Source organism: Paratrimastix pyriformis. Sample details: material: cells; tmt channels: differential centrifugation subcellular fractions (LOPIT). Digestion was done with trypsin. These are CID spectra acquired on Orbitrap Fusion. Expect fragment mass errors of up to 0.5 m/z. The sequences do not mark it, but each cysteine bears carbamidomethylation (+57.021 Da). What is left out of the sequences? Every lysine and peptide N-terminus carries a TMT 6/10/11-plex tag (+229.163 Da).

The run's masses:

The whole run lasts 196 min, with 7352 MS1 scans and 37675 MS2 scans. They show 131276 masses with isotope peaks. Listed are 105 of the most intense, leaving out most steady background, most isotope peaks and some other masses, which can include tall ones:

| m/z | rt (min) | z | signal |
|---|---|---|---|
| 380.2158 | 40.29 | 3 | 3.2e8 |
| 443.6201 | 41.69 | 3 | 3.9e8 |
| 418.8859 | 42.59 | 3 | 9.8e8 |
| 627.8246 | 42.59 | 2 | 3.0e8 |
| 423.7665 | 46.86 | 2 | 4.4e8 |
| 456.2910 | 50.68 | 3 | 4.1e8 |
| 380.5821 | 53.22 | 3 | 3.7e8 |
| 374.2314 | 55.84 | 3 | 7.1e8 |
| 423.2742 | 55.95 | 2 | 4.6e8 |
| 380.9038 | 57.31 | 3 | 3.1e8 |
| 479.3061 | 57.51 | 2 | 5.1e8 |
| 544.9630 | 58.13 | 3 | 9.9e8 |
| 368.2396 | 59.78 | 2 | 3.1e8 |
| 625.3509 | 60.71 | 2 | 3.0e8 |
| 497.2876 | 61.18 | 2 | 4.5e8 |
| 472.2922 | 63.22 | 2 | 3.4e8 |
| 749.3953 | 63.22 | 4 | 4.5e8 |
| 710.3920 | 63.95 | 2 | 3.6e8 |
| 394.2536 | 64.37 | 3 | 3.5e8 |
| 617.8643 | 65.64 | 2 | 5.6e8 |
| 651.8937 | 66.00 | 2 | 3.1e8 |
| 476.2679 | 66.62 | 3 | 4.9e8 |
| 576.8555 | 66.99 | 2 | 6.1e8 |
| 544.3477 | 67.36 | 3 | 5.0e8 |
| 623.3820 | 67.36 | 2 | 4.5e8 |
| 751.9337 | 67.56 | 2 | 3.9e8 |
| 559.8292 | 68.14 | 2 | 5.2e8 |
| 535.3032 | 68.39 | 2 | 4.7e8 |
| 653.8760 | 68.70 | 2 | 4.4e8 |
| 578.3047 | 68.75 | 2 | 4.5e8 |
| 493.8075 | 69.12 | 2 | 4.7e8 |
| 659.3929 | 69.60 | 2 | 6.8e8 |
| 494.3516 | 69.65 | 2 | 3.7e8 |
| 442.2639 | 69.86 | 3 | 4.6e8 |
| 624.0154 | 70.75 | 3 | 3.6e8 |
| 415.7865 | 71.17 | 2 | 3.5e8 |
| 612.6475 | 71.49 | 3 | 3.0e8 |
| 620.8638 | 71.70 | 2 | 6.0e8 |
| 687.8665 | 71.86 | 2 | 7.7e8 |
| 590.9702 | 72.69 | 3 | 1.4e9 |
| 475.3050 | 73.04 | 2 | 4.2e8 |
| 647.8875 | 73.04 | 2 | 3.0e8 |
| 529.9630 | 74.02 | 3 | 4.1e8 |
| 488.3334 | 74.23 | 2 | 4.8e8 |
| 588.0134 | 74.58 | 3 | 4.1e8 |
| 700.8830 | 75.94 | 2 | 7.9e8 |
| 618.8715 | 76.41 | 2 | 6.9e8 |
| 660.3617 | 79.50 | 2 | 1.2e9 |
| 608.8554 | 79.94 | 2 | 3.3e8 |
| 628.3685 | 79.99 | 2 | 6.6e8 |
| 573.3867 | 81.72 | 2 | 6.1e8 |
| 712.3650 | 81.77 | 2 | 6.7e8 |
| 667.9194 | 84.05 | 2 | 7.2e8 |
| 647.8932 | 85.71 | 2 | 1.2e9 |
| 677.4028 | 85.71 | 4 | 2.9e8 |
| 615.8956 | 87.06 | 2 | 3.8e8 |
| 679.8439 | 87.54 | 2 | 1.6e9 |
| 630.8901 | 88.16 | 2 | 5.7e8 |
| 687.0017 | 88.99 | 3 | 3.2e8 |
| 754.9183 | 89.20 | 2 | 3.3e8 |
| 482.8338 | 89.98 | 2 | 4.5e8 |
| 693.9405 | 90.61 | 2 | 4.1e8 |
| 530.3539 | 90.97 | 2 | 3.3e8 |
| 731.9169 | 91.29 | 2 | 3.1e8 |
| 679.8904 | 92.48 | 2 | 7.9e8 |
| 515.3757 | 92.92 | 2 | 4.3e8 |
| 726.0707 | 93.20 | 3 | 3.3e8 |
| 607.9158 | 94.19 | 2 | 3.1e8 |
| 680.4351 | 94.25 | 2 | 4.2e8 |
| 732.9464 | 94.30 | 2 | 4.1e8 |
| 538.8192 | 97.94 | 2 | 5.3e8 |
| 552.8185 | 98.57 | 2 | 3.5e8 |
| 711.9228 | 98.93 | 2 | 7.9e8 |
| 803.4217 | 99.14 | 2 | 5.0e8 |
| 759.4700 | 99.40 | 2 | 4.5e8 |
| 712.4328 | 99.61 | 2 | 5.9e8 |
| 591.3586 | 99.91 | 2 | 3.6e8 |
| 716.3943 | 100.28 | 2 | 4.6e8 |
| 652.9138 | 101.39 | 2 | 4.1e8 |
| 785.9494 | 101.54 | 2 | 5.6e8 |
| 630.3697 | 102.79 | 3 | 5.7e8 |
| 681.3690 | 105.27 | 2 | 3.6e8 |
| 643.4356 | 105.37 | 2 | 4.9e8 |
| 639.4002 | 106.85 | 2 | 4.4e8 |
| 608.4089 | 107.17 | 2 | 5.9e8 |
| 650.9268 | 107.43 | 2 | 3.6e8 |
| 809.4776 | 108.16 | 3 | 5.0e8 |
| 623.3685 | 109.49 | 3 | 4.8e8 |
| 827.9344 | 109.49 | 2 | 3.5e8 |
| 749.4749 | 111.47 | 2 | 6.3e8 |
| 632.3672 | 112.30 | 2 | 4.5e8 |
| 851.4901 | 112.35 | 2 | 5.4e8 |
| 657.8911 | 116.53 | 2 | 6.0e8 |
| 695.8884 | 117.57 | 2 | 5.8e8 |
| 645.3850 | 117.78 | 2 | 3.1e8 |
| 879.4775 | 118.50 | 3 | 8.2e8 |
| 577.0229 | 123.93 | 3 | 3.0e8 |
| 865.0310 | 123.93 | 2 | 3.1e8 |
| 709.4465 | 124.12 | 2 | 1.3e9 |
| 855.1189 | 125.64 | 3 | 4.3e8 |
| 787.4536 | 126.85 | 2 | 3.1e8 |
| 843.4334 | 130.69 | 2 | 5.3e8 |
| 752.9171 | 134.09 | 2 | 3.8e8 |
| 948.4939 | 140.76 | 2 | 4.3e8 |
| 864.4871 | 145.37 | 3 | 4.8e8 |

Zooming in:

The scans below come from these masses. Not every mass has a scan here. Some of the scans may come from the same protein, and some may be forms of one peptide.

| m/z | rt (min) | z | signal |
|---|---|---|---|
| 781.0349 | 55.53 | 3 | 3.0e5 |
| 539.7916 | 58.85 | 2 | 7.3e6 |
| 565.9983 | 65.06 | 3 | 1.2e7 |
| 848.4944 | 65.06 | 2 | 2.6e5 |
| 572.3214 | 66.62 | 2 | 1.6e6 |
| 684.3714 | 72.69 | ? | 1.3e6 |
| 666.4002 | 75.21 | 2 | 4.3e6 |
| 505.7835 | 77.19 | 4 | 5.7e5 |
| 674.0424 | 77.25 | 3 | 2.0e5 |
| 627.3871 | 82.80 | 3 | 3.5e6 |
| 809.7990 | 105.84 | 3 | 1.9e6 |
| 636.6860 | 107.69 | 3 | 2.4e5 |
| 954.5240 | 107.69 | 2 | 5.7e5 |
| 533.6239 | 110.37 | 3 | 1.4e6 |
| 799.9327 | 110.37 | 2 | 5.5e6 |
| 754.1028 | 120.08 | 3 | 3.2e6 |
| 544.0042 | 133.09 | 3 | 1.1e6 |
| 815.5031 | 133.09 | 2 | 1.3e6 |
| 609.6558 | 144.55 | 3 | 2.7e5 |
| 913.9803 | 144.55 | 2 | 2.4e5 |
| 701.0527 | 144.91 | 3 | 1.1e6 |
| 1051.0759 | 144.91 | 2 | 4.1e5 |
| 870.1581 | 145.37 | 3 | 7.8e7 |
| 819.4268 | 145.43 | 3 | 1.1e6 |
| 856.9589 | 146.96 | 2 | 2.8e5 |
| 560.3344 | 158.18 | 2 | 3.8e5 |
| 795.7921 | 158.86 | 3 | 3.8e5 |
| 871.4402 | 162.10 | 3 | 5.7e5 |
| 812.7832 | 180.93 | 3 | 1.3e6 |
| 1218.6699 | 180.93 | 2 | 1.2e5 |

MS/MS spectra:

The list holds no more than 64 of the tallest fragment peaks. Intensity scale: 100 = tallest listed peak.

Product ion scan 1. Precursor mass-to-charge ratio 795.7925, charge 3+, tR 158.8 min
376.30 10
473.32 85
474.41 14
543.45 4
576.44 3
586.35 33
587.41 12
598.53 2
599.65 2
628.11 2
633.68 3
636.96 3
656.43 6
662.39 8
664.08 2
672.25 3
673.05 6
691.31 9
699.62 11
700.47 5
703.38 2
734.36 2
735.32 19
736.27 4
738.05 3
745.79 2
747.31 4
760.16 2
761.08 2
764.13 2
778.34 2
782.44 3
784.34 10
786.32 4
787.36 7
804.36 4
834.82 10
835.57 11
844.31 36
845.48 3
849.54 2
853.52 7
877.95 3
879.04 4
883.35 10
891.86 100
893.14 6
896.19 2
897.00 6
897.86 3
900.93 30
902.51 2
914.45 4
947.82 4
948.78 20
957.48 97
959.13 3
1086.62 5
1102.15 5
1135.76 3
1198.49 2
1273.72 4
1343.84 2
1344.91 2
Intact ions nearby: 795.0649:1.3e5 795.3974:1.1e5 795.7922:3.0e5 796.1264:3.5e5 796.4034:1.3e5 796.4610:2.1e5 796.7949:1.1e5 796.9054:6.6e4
Annotation: 376.30 = y1 +K; 473.32 = y2 +P; 586.35 = y3 +I; 699.62 = y4 +I; 543.45 = b3 +LAE; 656.43 = b4 +I; 1086.62 = b8; 636.96 = b9++ +W; 1343.84 = b10 +A; 844.31 = b13++ +QNT; 900.93 = b14++ +I; 784.34 = b12-H2O++; 834.82 = b13-H2O++; 891.86 = b14-H2O++; 957.48 = b7 or b15++; 474.41 = y2 isotope; 587.41 = y3 isotope; 700.47 = y4 isotope; 1344.91 = b10 isotope
Peptide matches: {"LAEIFGPEWAQNTIIPK": "99%"}

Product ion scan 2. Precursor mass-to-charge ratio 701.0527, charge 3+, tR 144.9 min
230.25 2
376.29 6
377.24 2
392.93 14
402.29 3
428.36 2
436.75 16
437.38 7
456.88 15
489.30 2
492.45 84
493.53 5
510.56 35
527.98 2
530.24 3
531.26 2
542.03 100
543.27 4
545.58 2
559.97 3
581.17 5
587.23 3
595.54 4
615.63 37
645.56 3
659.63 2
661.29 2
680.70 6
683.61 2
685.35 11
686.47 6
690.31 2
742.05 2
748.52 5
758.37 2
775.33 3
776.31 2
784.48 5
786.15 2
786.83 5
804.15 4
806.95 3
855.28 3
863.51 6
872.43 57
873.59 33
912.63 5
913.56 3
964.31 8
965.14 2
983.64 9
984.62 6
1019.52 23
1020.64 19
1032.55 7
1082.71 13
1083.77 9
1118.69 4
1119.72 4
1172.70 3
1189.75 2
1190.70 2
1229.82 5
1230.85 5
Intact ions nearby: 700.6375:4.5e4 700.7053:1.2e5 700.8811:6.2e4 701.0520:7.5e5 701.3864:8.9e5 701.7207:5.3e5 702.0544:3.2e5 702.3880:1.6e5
Annotation: 402.29 = y3 +NIR; 530.24 = y4 +Q; 775.33 = y6 +NM; 872.43 = y7 +P; 436.75 = y7++; 1019.52 = y8 +F; 510.56 = y8++; 1118.69 = y9 +V; 559.97 = y9++; 1189.75 = y10 +A; 595.54 = y10++; 659.63 = y11++ +Q; 685.35 = b4; 784.48 = b5 +V; 392.93 = b5++; 912.63 = b6 +Q; 456.88 = b6++; 983.64 = b7 +A; 492.45 = b7++; 1082.71 = b8 +V; 542.03 = b8++; 1229.82 = b9 +F; 615.63 = b9++; 964.31 = b15++; 686.47 = b4 isotope; 776.31 = y6 isotope; 873.59 = y7 isotope; 913.56 = b6 isotope; 984.62 = b7 isotope; 1083.77 = b8 isotope; 1230.85 = b9 isotope
Peptide matches: {"NLLDVQAVFPNMQNIR": "99%"}

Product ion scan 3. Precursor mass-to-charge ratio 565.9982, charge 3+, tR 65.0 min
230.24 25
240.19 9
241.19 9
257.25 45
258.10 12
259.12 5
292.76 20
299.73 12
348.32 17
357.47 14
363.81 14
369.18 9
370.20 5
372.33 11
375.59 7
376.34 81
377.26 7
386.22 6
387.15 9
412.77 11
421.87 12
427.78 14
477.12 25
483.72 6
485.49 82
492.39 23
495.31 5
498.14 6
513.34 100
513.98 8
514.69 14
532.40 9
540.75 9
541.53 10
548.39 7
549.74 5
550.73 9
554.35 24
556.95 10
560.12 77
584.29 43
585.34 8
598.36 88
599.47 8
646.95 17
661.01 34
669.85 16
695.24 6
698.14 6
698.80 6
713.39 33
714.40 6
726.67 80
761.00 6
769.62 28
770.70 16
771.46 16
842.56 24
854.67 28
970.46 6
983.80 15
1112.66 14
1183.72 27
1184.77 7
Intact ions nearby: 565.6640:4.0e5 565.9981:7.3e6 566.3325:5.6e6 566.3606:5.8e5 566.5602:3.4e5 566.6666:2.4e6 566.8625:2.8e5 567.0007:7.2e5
Annotation: 376.34 = y1 +K; 513.34 = y2 +H; 257.25 = y2++; 584.29 = y3 +A; 292.76 = y3++; 713.39 = y4 +E; 357.47 = y4++; 842.56 = y5 +E; 421.87 = y5++; 970.46 = y6 +Q; 549.74 = y7++ +Q; 698.80 = y10++ +ALI; 372.33 = b2 +AA; 485.49 = b3 +L; 598.36 = b4 +I; 726.67 = b5 +Q; 363.81 = b5++; 854.67 = b6 +Q; 427.78 = b6++; 983.80 = b7 +E; 492.39 = b7++; 1112.66 = b8 +E; 556.95 = b8++; 1183.72 = b9 +A; 661.01 = b10++ +H; 495.31 = y2-H2O; 560.12 = precursor-H2O+++; 377.26 = y1 isotope; 585.34 = y3 isotope; 599.47 = b4 isotope; 714.40 = y4 isotope; 1184.77 = b9 isotope
Peptide matches: {"AALIQQEEAHK": "99%"}

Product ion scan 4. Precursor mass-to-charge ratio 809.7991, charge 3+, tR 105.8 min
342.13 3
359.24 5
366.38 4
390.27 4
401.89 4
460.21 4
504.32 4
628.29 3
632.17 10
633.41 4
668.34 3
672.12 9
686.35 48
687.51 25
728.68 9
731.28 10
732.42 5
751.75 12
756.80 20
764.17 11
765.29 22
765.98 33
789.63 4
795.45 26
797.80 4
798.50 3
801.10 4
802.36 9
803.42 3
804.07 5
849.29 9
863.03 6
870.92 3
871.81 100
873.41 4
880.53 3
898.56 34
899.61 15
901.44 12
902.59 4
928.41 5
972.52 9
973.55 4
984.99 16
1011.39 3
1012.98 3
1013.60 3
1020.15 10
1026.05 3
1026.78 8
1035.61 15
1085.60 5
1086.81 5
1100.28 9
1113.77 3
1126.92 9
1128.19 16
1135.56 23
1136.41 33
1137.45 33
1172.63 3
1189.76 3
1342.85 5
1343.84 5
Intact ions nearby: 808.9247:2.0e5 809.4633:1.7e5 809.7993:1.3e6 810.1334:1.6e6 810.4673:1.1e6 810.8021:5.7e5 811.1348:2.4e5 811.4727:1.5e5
Annotation: 359.24 = y3 +PSR; 460.21 = y4 +T; 686.35 = y6 +LL; 628.29 = y9++ +KPD; 1342.85 = y10 +S; 672.12 = y10++; 728.68 = y11++ +L; 764.17 = y12++ +A; 849.29 = y14++ +AV; 390.27 = b1 +C; 504.32 = b2 +N; 632.17 = b3 +Q; 731.28 = b4 +V; 802.36 = b5 +A; 901.44 = b6 +V; 972.52 = b7 +A; 1085.60 = b8 +L; 1172.63 = b9 +S; 765.29 = b10++ +K; 871.81 = b12++ +PD; 984.99 = b14++ +LL; 1126.92 = b17++ +TPS; 342.13 = y3-NH3; 668.34 = y6-H2O; 880.53 = y8-H2O; 1026.05 = b15-H2O++; 873.41 = a6; 898.56 = y15++ or y8; 687.51 = y6 isotope; 732.42 = b4 isotope; 803.42 = b5 isotope; 902.59 = b6 isotope; 973.55 = b7 isotope; 1343.84 = y10 isotope
Peptide matches: {"CNQVAVALSKPDLLTPSR": "99%"}

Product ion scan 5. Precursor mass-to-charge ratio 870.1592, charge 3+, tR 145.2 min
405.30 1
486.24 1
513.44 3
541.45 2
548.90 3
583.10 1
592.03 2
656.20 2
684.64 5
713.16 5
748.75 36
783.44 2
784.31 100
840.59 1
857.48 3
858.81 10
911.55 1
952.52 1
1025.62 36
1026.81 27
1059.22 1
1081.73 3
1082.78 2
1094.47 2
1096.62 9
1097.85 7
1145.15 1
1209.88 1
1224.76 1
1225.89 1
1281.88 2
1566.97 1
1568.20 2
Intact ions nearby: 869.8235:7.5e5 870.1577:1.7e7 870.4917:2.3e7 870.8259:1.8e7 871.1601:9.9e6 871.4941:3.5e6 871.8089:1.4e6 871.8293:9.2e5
Annotation: -
Peptide matches: no peptide assigned

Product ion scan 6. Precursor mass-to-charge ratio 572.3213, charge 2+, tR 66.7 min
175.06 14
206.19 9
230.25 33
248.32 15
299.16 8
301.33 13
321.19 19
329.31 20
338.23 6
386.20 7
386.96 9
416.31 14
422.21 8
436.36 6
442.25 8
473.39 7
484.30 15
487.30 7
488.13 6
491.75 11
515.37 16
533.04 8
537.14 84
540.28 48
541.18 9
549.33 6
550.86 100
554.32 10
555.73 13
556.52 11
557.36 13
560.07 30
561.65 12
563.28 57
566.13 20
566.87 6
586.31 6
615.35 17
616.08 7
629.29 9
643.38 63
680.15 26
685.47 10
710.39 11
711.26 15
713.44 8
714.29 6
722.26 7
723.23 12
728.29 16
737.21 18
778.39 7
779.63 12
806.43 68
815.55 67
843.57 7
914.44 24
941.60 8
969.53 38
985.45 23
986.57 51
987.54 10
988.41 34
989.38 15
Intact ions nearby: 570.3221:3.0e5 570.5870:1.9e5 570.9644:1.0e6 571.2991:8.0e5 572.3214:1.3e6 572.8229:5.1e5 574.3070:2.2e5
Annotation: 175.06 = y1 +R; 338.23 = y2 +Y; 629.29 = y4 +QY; 728.29 = y5 +V; 815.55 = y6 +S; 329.31 = b1 +V; 416.31 = b2 +S; 515.37 = b3 +V; 643.38 = b4 +Q; 806.43 = b5 +Y; 969.53 = b6 +Y; 321.19 = y2-NH3; 484.30 = y3-NH3; 710.39 = y5-H2O; 301.33 = a1; 487.30 = a3; 778.39 = a5; 941.60 = a6; 563.28 = precursor-H2O++
Peptide matches: {"VSVQYYR": "99%"}

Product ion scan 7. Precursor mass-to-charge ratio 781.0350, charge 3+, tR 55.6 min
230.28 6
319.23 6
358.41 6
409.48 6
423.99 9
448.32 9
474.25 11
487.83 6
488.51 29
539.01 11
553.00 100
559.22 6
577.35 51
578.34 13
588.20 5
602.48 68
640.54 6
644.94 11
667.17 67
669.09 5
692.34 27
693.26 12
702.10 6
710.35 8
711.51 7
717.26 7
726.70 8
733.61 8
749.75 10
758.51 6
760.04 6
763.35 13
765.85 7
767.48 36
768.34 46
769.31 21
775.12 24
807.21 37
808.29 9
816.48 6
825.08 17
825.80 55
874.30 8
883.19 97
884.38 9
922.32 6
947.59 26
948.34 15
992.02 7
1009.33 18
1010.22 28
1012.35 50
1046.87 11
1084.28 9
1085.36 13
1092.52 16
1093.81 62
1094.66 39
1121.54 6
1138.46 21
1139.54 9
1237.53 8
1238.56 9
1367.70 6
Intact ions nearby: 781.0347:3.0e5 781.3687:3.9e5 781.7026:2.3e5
Annotation: 319.23 = y3 +SGR; 448.32 = y4 +E; 577.35 = y5 +E; 692.34 = y6 +D; 807.21 = y7 +D; 922.32 = y8 +D; 1009.33 = y9 +S; 1138.46 = y10 +E; 1237.53 = y11 +V; 358.41 = b2++ +KQ; 423.99 = b3++ +M; 488.51 = b4++ +E; 553.00 = b5++ +E; 602.48 = b6++ +V; 667.17 = b7++ +E; 710.35 = b8++ +S; 768.34 = b9++ +D; 825.80 = b10++ +D; 883.19 = b11++ +D; 1012.35 = b13++ +EE; 1084.28 = b15++ +SG; 816.48 = b10-H2O++; 874.30 = b11-H2O++ or b11-NH3++; 947.59 = b12++ or a4; 775.12 = precursor-H2O+++; 578.34 = y5 isotope; 693.26 = y6 isotope; 808.29 = y7 isotope; 1139.54 = y10 isotope
Peptide matches: {"KQMEEVESDDDEESGR": "99%"}

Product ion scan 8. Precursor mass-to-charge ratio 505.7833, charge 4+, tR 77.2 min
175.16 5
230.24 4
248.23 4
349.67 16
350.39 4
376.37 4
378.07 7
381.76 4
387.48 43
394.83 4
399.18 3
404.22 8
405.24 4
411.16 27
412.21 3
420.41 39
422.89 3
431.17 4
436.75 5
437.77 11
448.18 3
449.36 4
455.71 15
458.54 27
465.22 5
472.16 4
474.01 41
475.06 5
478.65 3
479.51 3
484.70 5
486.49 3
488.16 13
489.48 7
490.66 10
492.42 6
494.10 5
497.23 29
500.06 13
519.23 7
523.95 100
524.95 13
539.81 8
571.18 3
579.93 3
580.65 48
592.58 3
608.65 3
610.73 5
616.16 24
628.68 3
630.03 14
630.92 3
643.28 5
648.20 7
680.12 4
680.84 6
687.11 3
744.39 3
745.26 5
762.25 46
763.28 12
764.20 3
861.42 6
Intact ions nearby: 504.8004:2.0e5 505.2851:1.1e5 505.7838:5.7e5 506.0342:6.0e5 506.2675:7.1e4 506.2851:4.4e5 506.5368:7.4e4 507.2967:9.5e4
Annotation: 175.16 = y1 +R; 404.22 = y3 +ND; 519.23 = y4 +D; 648.20 = y5 +E; 762.25 = y6 +N; 861.42 = y7 +V; 431.17 = y7++; 488.16 = y8++ +L; 455.71 = b6++; 523.95 = b7++ +H; 580.65 = b8++ +L; 387.48 = b8+++; 630.03 = b9++ +V; 420.41 = b9+++; 687.11 = b10++ +N; 458.54 = b10+++; 539.81 = b12+++ +ED; 616.16 = b14+++ +ND; 349.67 = b7+++ or b4++; 763.28 = y6 isotope
Peptide matches: {"IRPTVLHLVNEDNDR": "99%"}

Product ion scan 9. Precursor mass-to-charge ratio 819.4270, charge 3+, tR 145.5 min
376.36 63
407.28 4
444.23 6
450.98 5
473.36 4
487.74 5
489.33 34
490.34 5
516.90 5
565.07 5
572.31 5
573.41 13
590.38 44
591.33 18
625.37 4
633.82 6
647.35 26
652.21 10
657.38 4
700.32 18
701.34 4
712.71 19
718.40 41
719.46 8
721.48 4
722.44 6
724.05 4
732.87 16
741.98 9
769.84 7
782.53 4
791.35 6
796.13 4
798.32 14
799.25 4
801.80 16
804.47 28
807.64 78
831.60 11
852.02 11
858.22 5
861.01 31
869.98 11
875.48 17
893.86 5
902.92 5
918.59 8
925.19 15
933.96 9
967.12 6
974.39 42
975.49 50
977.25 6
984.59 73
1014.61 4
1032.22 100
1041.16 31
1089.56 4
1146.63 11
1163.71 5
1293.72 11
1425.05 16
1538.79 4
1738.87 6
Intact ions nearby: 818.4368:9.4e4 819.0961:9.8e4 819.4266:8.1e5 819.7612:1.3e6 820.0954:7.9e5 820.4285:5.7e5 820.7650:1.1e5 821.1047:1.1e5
Annotation: 376.36 = y1 +K; 489.33 = y2 +L; 590.38 = y3 +T; 718.40 = y4 +Q; 831.60 = y5 +L; 918.59 = y6 +S; 516.90 = y7++ +N; 1163.71 = y8 +M; 741.98 = y11++ +N(+0.98)GF; 791.35 = y12++ +V; 967.12 = y15++ +TSY; 625.37 = b3 +MYT; 875.48 = b5 +SY; 974.39 = b6 +V; 1089.56 = b7 +N(+0.98); 1146.63 = b8 +G; 1293.72 = b9 +F; 1538.79 = b11 +MN; 769.84 = b11++; 1738.87 = b13 +SL; 869.98 = b13++; 933.96 = b14++ +Q; 984.59 = b15++ +T; 1041.16 = b16++ +L; 572.31 = y3-H2O; 1014.61 = y7-H2O; 732.87 = y11-H2O++; 782.53 = y12-H2O++; 804.47 = b12-H2O++; 861.01 = b13-H2O++; 925.19 = b14-H2O++; 975.49 = b15-H2O++; 1032.22 = b16-H2O++; 573.41 = y3-NH3 or y8-H2O++; 490.34 = y2 isotope; 591.33 = y3 isotope; 719.46 = y4 isotope
Peptide matches: {"MYTSYVN(+0.98)GFMNSLQTLK": "98%"}

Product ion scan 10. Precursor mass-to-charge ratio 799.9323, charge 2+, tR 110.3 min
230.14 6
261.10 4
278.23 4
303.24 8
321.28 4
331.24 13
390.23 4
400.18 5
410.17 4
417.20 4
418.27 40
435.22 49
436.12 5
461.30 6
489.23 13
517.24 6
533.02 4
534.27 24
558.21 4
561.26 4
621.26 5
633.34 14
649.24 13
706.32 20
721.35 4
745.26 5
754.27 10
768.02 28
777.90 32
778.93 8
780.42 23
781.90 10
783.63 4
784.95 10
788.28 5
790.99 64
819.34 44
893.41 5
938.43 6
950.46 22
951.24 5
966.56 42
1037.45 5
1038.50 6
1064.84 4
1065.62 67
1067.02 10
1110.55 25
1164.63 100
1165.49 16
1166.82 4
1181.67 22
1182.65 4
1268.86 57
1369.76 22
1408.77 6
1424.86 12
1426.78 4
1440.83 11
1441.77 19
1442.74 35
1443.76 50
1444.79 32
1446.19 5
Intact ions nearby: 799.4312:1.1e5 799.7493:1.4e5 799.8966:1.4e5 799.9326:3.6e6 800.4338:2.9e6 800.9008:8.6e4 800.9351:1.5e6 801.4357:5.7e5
Annotation: 435.22 = y3 +PYR; 534.27 = y4 +V; 633.34 = y5 +V; 780.42 = y6 +F; 893.41 = y7 +L; 950.46 = y8 +G; 1110.55 = y9 +C; 1181.67 = y10 +A; 1268.86 = y11 +S; 331.24 = b1 +T; 418.27 = b2 +S; 489.23 = b3 +A; 649.24 = b4 +C; 706.32 = b5 +G; 819.34 = b6 +L; 966.56 = b7 +F; 1065.62 = b8 +V; 1164.63 = b9 +V; 1424.86 = b11 +PY; 321.28 = y2-NH3; 417.20 = y3-H2O; 517.24 = y4-NH3; 400.18 = b2-H2O; 303.24 = a1; 390.23 = a2; 461.30 = a3; 621.26 = a4; 938.43 = a7; 1037.45 = a8; 790.99 = precursor-H2O++; 436.12 = y3 isotope; 1165.49 = b9 isotope; 1182.65 = y10 isotope
Peptide matches: {"TSACGLFVVPYR": "99%"}

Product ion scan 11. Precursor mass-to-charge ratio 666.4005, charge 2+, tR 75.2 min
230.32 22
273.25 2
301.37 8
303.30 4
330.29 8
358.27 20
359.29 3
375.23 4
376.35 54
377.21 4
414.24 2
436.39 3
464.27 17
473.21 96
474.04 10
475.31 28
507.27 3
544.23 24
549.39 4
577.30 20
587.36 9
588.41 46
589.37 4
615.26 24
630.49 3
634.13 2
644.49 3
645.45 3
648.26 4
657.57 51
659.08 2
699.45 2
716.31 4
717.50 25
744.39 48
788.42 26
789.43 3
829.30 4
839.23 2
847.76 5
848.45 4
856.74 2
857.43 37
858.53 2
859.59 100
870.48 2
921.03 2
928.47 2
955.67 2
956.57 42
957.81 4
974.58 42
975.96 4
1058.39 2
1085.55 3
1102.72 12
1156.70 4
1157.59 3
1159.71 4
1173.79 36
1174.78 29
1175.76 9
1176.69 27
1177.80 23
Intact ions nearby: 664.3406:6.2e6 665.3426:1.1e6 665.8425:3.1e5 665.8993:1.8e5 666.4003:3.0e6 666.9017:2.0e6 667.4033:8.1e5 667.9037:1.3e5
Annotation: 376.35 = y1 +K; 475.31 = y2 +V; 588.41 = y3 +L; 717.50 = y4 +E; 788.42 = y5 +A; 859.59 = y6 +A; 974.58 = y7 +D; 358.27 = b1 +Q; 473.21 = b2 +D; 544.23 = b3 +A; 615.26 = b4 +A; 744.39 = b5 +E; 857.43 = b6 +L; 956.57 = b7 +V; 699.45 = y4-H2O; 330.29 = a1; 587.36 = a4; 657.57 = precursor-H2O++; 377.21 = y1 isotope; 474.04 = b2 isotope; 589.37 = y3 isotope; 789.43 = y5 isotope; 858.53 = b6 isotope
Peptide matches: {"QDAAELVK": "99%"}

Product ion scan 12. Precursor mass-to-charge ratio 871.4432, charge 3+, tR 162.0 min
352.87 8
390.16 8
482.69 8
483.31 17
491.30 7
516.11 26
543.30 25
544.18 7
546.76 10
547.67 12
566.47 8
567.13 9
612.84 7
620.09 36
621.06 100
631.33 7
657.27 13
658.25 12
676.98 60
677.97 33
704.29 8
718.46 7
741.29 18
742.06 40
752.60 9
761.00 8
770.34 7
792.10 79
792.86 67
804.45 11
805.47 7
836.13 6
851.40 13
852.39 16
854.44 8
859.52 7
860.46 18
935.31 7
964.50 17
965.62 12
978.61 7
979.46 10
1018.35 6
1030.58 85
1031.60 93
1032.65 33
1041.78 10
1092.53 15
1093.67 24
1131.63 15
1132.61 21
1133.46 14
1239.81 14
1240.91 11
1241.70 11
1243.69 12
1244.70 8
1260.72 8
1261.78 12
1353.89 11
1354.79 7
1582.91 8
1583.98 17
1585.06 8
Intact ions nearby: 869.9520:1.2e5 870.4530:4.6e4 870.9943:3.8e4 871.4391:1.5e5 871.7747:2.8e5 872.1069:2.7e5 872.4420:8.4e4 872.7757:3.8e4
Annotation: 543.30 = y5; 657.27 = y6 +N; 804.45 = y7 +F; 1030.58 = y9 +PE; 1131.63 = y10 +T; 566.47 = y10++; 1260.72 = y11 +E; 761.00 = y13++ +FI; 704.29 = b4; 352.87 = b4++; 851.40 = b5 +F; 964.50 = b6 +L; 1092.53 = b7 +Q; 546.76 = b7++; 676.98 = b9++ +FI; 741.29 = b10++ +E; 1582.91 = b11 +T; 792.10 = b11++; 978.61 = b14++ +PEF; 544.18 = y5 isotope; 805.47 = y7 isotope; 965.62 = b6 isotope
Peptide matches: {"SCNLFLQFIETPEFNPEAAR": "99%"}

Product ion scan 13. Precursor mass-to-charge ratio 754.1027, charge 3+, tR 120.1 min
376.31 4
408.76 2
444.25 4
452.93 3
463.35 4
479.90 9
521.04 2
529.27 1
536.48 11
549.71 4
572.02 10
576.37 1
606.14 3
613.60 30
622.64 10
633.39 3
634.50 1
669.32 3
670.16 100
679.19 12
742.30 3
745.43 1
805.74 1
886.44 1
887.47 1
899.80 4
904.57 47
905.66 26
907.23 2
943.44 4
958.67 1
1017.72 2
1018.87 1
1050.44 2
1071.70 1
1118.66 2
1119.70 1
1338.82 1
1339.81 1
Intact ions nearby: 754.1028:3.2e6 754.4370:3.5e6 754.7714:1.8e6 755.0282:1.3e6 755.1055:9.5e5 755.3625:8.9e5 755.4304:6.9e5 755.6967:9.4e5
Annotation: 376.31 = y1 +K; 463.35 = y2 +S; 633.39 = y4 +GL; 904.57 = y7 +PSS; 452.93 = y7++; 1017.72 = y8 +L; 1118.66 = y9 +T; 745.43 = b6; 479.90 = b9++ +AAA; 1071.70 = b10 +L; 536.48 = b10++; 572.02 = b11++ +A; 622.64 = b12++ +T; 679.19 = b13++ +L; 613.60 = b12-H2O++; 670.16 = b13-H2O++; 634.50 = y4 isotope; 905.66 = y7 isotope; 1018.87 = y8 isotope; 1119.70 = y9 isotope
Peptide matches: {"NTSAAAAAALATLPSSGLSK": "99%"}

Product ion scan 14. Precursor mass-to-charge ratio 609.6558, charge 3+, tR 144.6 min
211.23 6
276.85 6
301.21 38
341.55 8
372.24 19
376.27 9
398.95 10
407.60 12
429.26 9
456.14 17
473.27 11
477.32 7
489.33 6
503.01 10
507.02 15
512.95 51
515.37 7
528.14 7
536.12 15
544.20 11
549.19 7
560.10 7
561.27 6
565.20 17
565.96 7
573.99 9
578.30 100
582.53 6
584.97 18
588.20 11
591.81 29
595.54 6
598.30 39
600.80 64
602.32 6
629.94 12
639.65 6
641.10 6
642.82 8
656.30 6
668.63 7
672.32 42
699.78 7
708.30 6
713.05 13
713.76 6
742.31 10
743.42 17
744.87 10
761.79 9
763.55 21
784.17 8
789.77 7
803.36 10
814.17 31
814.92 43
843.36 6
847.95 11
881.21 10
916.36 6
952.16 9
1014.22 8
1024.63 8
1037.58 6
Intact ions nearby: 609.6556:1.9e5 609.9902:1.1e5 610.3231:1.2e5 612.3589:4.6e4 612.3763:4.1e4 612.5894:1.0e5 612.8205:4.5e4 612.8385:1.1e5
Annotation: 301.21 = y3 +PAN; 429.26 = y4 +Q; 544.20 = y5 +D; 803.36 = y8 +MGA; 916.36 = y9 +L; 743.42 = b5; 814.17 = b6 +A; 1024.63 = b8 +PL; 512.95 = b8++; 578.30 = b9++ +M; 642.82 = b11++ +GA; 699.78 = b12++ +D; 847.95 = b15++ +QPA; 672.32 = y7 or b4
Peptide matches: {"ELSLAAPLMGADQPAN": "99%"}

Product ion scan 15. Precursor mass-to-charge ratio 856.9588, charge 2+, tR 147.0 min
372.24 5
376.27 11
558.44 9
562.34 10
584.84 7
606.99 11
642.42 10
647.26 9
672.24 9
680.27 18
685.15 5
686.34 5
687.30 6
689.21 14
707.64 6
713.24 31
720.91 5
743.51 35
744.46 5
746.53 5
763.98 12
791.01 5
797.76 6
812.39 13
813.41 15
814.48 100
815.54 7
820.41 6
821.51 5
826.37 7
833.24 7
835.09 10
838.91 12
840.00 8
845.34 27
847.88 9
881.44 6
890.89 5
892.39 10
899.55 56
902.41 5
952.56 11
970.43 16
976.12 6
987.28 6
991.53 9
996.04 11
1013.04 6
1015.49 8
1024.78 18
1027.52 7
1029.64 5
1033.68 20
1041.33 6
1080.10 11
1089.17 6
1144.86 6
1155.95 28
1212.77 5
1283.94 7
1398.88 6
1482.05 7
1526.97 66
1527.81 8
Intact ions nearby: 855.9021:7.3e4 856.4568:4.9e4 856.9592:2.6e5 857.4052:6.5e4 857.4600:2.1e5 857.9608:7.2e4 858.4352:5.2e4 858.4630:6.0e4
Compared with scan 14, this peptide measures about 114.04 Da lighter. The peaks in common include that scan's b5, b6 and b8. Moved by the same mass: that scan's y8 to 689.21 (y7 here).
Annotation: 558.44 = y6; 689.21 = y7 +M; 899.55 = y9 +PL; 970.43 = y10 +A; 743.51 = b5; 814.48 = b6 +A; 1024.78 = b8 +PL; 1155.95 = b9 +M; 1212.77 = b10 +G; 1283.94 = b11 +A; 1398.88 = b12 +D; 1526.97 = b13 +Q; 881.44 = y9-H2O; 952.56 = y10-H2O; 672.24 = b4 or y7-NH3; 847.88 = precursor-H2O++; 744.46 = b5 isotope; 815.54 = b6 isotope; 1527.81 = b13 isotope
Peptide matches: {"ELSLAAPLMGADQPA": "99%"}

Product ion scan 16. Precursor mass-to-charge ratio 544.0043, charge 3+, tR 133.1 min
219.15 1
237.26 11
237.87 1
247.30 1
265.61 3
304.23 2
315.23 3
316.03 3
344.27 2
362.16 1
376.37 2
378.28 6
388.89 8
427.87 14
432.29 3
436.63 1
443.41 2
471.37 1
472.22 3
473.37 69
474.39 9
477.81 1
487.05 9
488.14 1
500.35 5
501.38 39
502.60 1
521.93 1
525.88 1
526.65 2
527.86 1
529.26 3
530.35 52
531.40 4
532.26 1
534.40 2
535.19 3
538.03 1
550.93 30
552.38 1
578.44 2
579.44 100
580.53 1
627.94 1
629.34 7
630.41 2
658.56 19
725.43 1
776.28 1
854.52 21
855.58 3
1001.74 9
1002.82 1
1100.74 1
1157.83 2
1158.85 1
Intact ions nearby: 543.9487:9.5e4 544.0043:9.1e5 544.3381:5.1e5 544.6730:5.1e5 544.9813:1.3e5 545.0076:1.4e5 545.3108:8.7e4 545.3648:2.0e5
Annotation: 376.37 = y1 +K; 473.37 = y2 +P; 237.26 = y2++; 530.35 = y3 +G; 265.61 = y3++; 629.34 = y4 +V; 315.23 = y4++; 388.89 = y5++ +F; 487.05 = y7++ +PV; 432.29 = b2 +SD; 658.56 = b4 +LL; 378.28 = b5++ +P; 854.52 = b6 +V; 427.87 = b6++; 1001.74 = b7 +F; 501.38 = b7++; 1100.74 = b8 +V; 550.93 = b8++; 1157.83 = b9 +G; 579.44 = b9++; 474.39 = y2 isotope; 531.40 = y3 isotope; 855.58 = b6 isotope; 1002.82 = b7 isotope; 1158.85 = b9 isotope
Peptide matches: {"SDLLPVFVGPK": "99%"}

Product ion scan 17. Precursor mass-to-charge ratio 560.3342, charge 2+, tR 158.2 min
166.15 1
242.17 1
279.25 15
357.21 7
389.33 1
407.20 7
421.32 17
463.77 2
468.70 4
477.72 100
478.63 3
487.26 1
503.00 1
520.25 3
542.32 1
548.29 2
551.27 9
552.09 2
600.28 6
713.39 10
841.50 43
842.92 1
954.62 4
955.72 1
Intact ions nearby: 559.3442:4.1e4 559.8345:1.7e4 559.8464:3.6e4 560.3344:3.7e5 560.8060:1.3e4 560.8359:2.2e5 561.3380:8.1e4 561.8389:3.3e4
Annotation: 166.15 = y1 +F; 279.25 = y2 +L; 407.20 = y3 +Q; 520.25 = y4 +L; 487.26 = b2 +QE; 600.28 = b3 +L; 713.39 = b4 +L; 841.50 = b5 +Q; 954.62 = b6 +L; 551.27 = precursor-H2O++; 955.72 = b6 isotope
Peptide matches: {"QELLQLF": "99%"}

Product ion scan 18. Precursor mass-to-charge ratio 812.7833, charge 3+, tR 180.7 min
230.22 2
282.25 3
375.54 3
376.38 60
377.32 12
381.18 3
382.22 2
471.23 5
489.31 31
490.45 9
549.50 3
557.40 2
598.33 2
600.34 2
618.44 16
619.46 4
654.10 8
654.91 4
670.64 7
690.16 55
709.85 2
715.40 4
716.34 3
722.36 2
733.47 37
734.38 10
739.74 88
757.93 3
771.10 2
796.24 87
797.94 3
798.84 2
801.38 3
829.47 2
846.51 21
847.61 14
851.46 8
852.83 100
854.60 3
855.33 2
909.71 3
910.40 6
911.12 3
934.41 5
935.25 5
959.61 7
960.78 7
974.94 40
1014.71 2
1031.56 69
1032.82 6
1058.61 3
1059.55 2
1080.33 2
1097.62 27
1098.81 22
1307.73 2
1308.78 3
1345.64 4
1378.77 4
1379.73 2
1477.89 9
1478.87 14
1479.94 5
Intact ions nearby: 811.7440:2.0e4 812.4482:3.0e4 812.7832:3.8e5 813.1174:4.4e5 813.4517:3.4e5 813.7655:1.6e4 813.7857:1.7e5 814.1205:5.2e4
Annotation: 376.38 = y1 +K; 489.31 = y2 +L; 618.44 = y3 +E; 733.47 = y4 +D; 846.51 = y5 +I; 959.61 = y6 +L; 1058.61 = y7 +V; 670.64 = y10++ +PIA; 934.41 = b6; 1097.62 = b7 +Y; 1307.73 = b9 +PI; 654.10 = b9++; 1378.77 = b10 +A; 690.16 = b10++; 1477.89 = b11 +V; 739.74 = b11++; 796.24 = b12++ +L; 852.83 = b13++ +I; 974.94 = b15++ +DE; 600.34 = y3-H2O; 715.40 = y4-H2O; 829.47 = y5-NH3; 377.32 = y1 isotope; 490.45 = y2 isotope; 619.46 = y3 isotope; 734.38 = y4 isotope; 847.61 = y5 isotope; 1098.81 = b7 isotope; 1379.73 = b10 isotope
Peptide matches: {"APEDEYYPIAVLIDELK": "99%"}

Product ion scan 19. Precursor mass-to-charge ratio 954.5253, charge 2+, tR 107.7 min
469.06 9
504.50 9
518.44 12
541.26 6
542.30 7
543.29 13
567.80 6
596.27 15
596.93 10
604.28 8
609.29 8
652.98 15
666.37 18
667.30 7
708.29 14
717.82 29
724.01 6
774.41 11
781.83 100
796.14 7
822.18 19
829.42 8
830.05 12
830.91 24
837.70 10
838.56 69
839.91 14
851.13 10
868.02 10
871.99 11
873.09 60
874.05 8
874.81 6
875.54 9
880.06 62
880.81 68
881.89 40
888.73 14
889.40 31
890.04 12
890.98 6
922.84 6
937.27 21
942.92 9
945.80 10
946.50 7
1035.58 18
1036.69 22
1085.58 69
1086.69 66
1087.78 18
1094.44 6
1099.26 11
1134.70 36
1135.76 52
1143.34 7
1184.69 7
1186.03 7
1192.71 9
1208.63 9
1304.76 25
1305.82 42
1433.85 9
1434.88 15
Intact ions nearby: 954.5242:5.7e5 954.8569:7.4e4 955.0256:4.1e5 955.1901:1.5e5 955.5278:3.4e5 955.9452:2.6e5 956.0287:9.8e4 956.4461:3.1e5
Annotation: 604.28 = y5; 774.41 = y7 +GI; 609.29 = b3 +LEH; 708.29 = b4 +V; 1035.58 = b7 +NNV; 518.44 = b7++; 1134.70 = b8 +V; 567.80 = b8++; 1304.76 = b10 +GI; 652.98 = b10++; 1433.85 = b11 +E; 781.83 = b12++ +Q; 945.80 = precursor-H2O++
Peptide matches: {"LEHVNNVVGIEQLSQ": "99%"}

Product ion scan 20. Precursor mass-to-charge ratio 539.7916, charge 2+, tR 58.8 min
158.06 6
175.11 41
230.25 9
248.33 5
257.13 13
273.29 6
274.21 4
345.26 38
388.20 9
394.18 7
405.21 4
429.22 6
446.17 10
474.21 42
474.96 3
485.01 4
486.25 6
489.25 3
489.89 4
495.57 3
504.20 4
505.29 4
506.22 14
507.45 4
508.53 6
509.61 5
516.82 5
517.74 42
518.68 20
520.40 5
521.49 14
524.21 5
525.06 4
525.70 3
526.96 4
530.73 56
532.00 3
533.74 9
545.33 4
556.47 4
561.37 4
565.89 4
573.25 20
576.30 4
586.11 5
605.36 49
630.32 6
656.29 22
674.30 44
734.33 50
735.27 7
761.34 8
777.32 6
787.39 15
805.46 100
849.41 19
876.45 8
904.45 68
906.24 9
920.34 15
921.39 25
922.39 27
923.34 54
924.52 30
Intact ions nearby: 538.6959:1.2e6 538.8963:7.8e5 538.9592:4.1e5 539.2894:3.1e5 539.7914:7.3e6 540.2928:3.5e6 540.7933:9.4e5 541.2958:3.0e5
Annotation: 175.11 = y1 +R; 274.21 = y2 +V; 405.21 = y3 +M; 506.22 = y4 +T; 605.36 = y5 +V; 734.33 = y6 +E; 345.26 = b1 +D; 474.21 = b2 +E; 573.25 = b3 +V; 674.30 = b4 +T; 805.46 = b5 +M; 904.45 = b6 +V; 158.06 = y1-NH3; 257.13 = y2-NH3; 388.20 = y3-NH3; 489.25 = y4-NH3; 656.29 = b4-H2O; 787.39 = b5-H2O; 446.17 = a2; 545.33 = a3; 876.45 = a6; 530.73 = precursor-H2O++; 735.27 = y6 isotope
Peptide matches: {"DEVTMVR": "99%"}

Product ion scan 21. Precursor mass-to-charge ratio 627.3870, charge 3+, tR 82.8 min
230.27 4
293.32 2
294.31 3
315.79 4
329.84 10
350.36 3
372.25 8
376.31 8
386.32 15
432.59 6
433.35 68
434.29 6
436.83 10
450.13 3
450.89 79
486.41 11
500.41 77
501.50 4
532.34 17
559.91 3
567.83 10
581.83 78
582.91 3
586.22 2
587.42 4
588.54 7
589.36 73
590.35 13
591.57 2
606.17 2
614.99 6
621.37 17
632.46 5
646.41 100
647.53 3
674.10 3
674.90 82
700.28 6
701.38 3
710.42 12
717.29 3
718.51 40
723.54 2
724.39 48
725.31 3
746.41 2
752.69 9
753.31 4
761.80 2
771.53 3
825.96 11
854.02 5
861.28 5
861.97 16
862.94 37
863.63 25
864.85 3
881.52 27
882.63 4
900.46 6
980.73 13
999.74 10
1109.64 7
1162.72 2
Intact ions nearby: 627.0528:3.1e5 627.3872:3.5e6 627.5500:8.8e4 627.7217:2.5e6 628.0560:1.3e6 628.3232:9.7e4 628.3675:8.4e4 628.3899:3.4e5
Annotation: 376.31 = y1 +K; 433.35 = y2 +G; 532.34 = y3 +V; 589.36 = y4 +G; 718.51 = y5 +E; 881.52 = y6 +Y; 980.73 = y7 +V; 1109.64 = y8 +E; 587.42 = b1 +K; 294.31 = b1++; 329.84 = b2++ +A; 771.53 = b3 +I; 386.32 = b3++; 450.89 = b4++ +E; 999.74 = b5 +V; 500.41 = b5++; 1162.72 = b6 +Y; 581.83 = b6++; 646.41 = b7++ +E; 674.90 = b8++ +G; 724.39 = b9++ +V; 621.37 = precursor-H2O+++; 434.29 = y2 isotope; 590.35 = y4 isotope
Peptide matches: {"KAIEVYEGVGK": "99%"}

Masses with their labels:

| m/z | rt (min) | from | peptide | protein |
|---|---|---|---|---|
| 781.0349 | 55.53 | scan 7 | KQMEEVESDDDEESGR | Cell adhesion protein byn-1 (A0ABQ8U7N8) |
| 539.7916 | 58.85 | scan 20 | DEVTMVR | Serine/threonine-protein phosphatase 2A 65 kDa regulatory subunit A beta (A0ABQ8ULQ0) |
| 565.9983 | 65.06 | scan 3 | AALIQQEEAHK | RhoGEF domain (A0ABQ8UHZ3) |
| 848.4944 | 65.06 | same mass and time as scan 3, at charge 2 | AALIQQEEAHK | RhoGEF domain (A0ABQ8UHZ3) |
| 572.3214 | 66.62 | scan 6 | VSVQYYR | Flagellar associated protein (A0ABQ8USZ6) |
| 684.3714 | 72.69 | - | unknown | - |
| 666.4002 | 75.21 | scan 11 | QDAAELVK | RhoGEF domain (A0ABQ8UHZ3) |
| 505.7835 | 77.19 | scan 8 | IRPTVLHLVNEDNDR | Serine/threonine-protein phosphatase 2A 65 kDa regulatory subunit A beta (A0ABQ8ULQ0) |
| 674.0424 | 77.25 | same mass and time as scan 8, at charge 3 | IRPTVLHLVNEDNDR | Serine/threonine-protein phosphatase 2A 65 kDa regulatory subunit A beta (A0ABQ8ULQ0) |
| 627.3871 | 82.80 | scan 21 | KAIEVYEGVGK | Cell adhesion protein byn-1 (A0ABQ8U7N8) |
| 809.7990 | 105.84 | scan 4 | CNQVAVALSKPDLLTPSR | RhoGEF domain (A0ABQ8UHZ3) |
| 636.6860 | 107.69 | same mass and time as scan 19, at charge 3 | LEHVNNVVGIEQLSQ | Serine/threonine-protein phosphatase 2A 65 kDa regulatory subunit A beta (A0ABQ8ULQ0) |
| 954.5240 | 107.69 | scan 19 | LEHVNNVVGIEQLSQ | Serine/threonine-protein phosphatase 2A 65 kDa regulatory subunit A beta (A0ABQ8ULQ0) |
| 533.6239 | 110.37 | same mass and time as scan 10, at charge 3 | TSACGLFVVPYR | Serine/threonine-protein phosphatase 2A 65 kDa regulatory subunit A beta (A0ABQ8ULQ0) |
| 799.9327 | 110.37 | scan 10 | TSACGLFVVPYR | Serine/threonine-protein phosphatase 2A 65 kDa regulatory subunit A beta (A0ABQ8ULQ0) |
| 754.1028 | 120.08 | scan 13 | NTSAAAAAALATLPSSGLSK | Cell adhesion protein byn-1 (A0ABQ8U7N8) |
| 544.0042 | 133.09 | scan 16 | SDLLPVFVGPK | Serine/threonine-protein phosphatase 2A 65 kDa regulatory subunit A beta (A0ABQ8ULQ0) |
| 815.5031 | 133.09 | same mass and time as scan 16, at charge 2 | SDLLPVFVGPK | Serine/threonine-protein phosphatase 2A 65 kDa regulatory subunit A beta (A0ABQ8ULQ0) |
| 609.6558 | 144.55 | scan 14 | ELSLAAPLMGADQPAN | Cell adhesion protein byn-1 (A0ABQ8U7N8) |
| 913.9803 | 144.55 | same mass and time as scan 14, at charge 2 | ELSLAAPLMGADQPAN | Cell adhesion protein byn-1 (A0ABQ8U7N8) |
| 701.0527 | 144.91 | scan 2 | NLLDVQAVFPNMQNIR | RhoGEF domain (A0ABQ8UHZ3) |
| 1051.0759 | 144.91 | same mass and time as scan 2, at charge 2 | NLLDVQAVFPNMQNIR | RhoGEF domain (A0ABQ8UHZ3) |
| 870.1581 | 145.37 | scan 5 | unknown | - |
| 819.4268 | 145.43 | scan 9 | MYTSYVN(+0.98)GFMNSLQTLK | RhoGEF domain (A0ABQ8UHZ3) |
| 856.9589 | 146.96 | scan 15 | ELSLAAPLMGADQPA | Cell adhesion protein byn-1 (A0ABQ8U7N8) |
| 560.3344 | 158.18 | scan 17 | QELLQLF | Serine/threonine-protein phosphatase 2A 65 kDa regulatory subunit A beta (A0ABQ8ULQ0) |
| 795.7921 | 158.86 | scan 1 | LAEIFGPEWAQNTIIPK | Serine/threonine-protein phosphatase 2A 65 kDa regulatory subunit A beta (A0ABQ8ULQ0) |
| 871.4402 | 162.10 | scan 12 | SCNLFLQFIETPEFNPEAAR | Flagellar associated protein (A0ABQ8USZ6) |
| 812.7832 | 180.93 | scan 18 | APEDEYYPIAVLIDELK | Serine/threonine-protein phosphatase 2A 65 kDa regulatory subunit A beta (A0ABQ8ULQ0) |
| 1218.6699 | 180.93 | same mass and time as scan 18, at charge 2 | APEDEYYPIAVLIDELK | Serine/threonine-protein phosphatase 2A 65 kDa regulatory subunit A beta (A0ABQ8ULQ0) |

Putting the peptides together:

- Scans 1, 8, 10, 16, 17, 18, 19 and 20: 8 peptides of Serine/threonine-protein phosphatase 2A 65 kDa regulatory subunit A beta (PAPYR_3835, A0ABQ8ULQ0). These scans cover residues 12-28, 152-163, 171-177, 183-189, 210-220, 394-408, 475-491 and 566-580 of its 594 residues.
- Scans 2, 3, 4, 9 and 11: 5 peptides of RhoGEF domain (PAPYR_6273, A0ABQ8UHZ3). These scans cover residues 16-23, 238-248, 445-460, 493-509 and 594-611 of its 758 residues.
- Scans 6 and 12: 2 peptides of Flagellar associated protein (PAPYR_856, A0ABQ8USZ6). These scans cover residues 81-87 and 472-491 of its 585 residues.
- Scans 7, 13, 14, 15 and 21: 5 peptides of Cell adhesion protein byn-1 (PAPYR_10882, A0ABQ8U7N8). These scans cover residues 77-92, 209-239 and 471-486 of its 546 residues.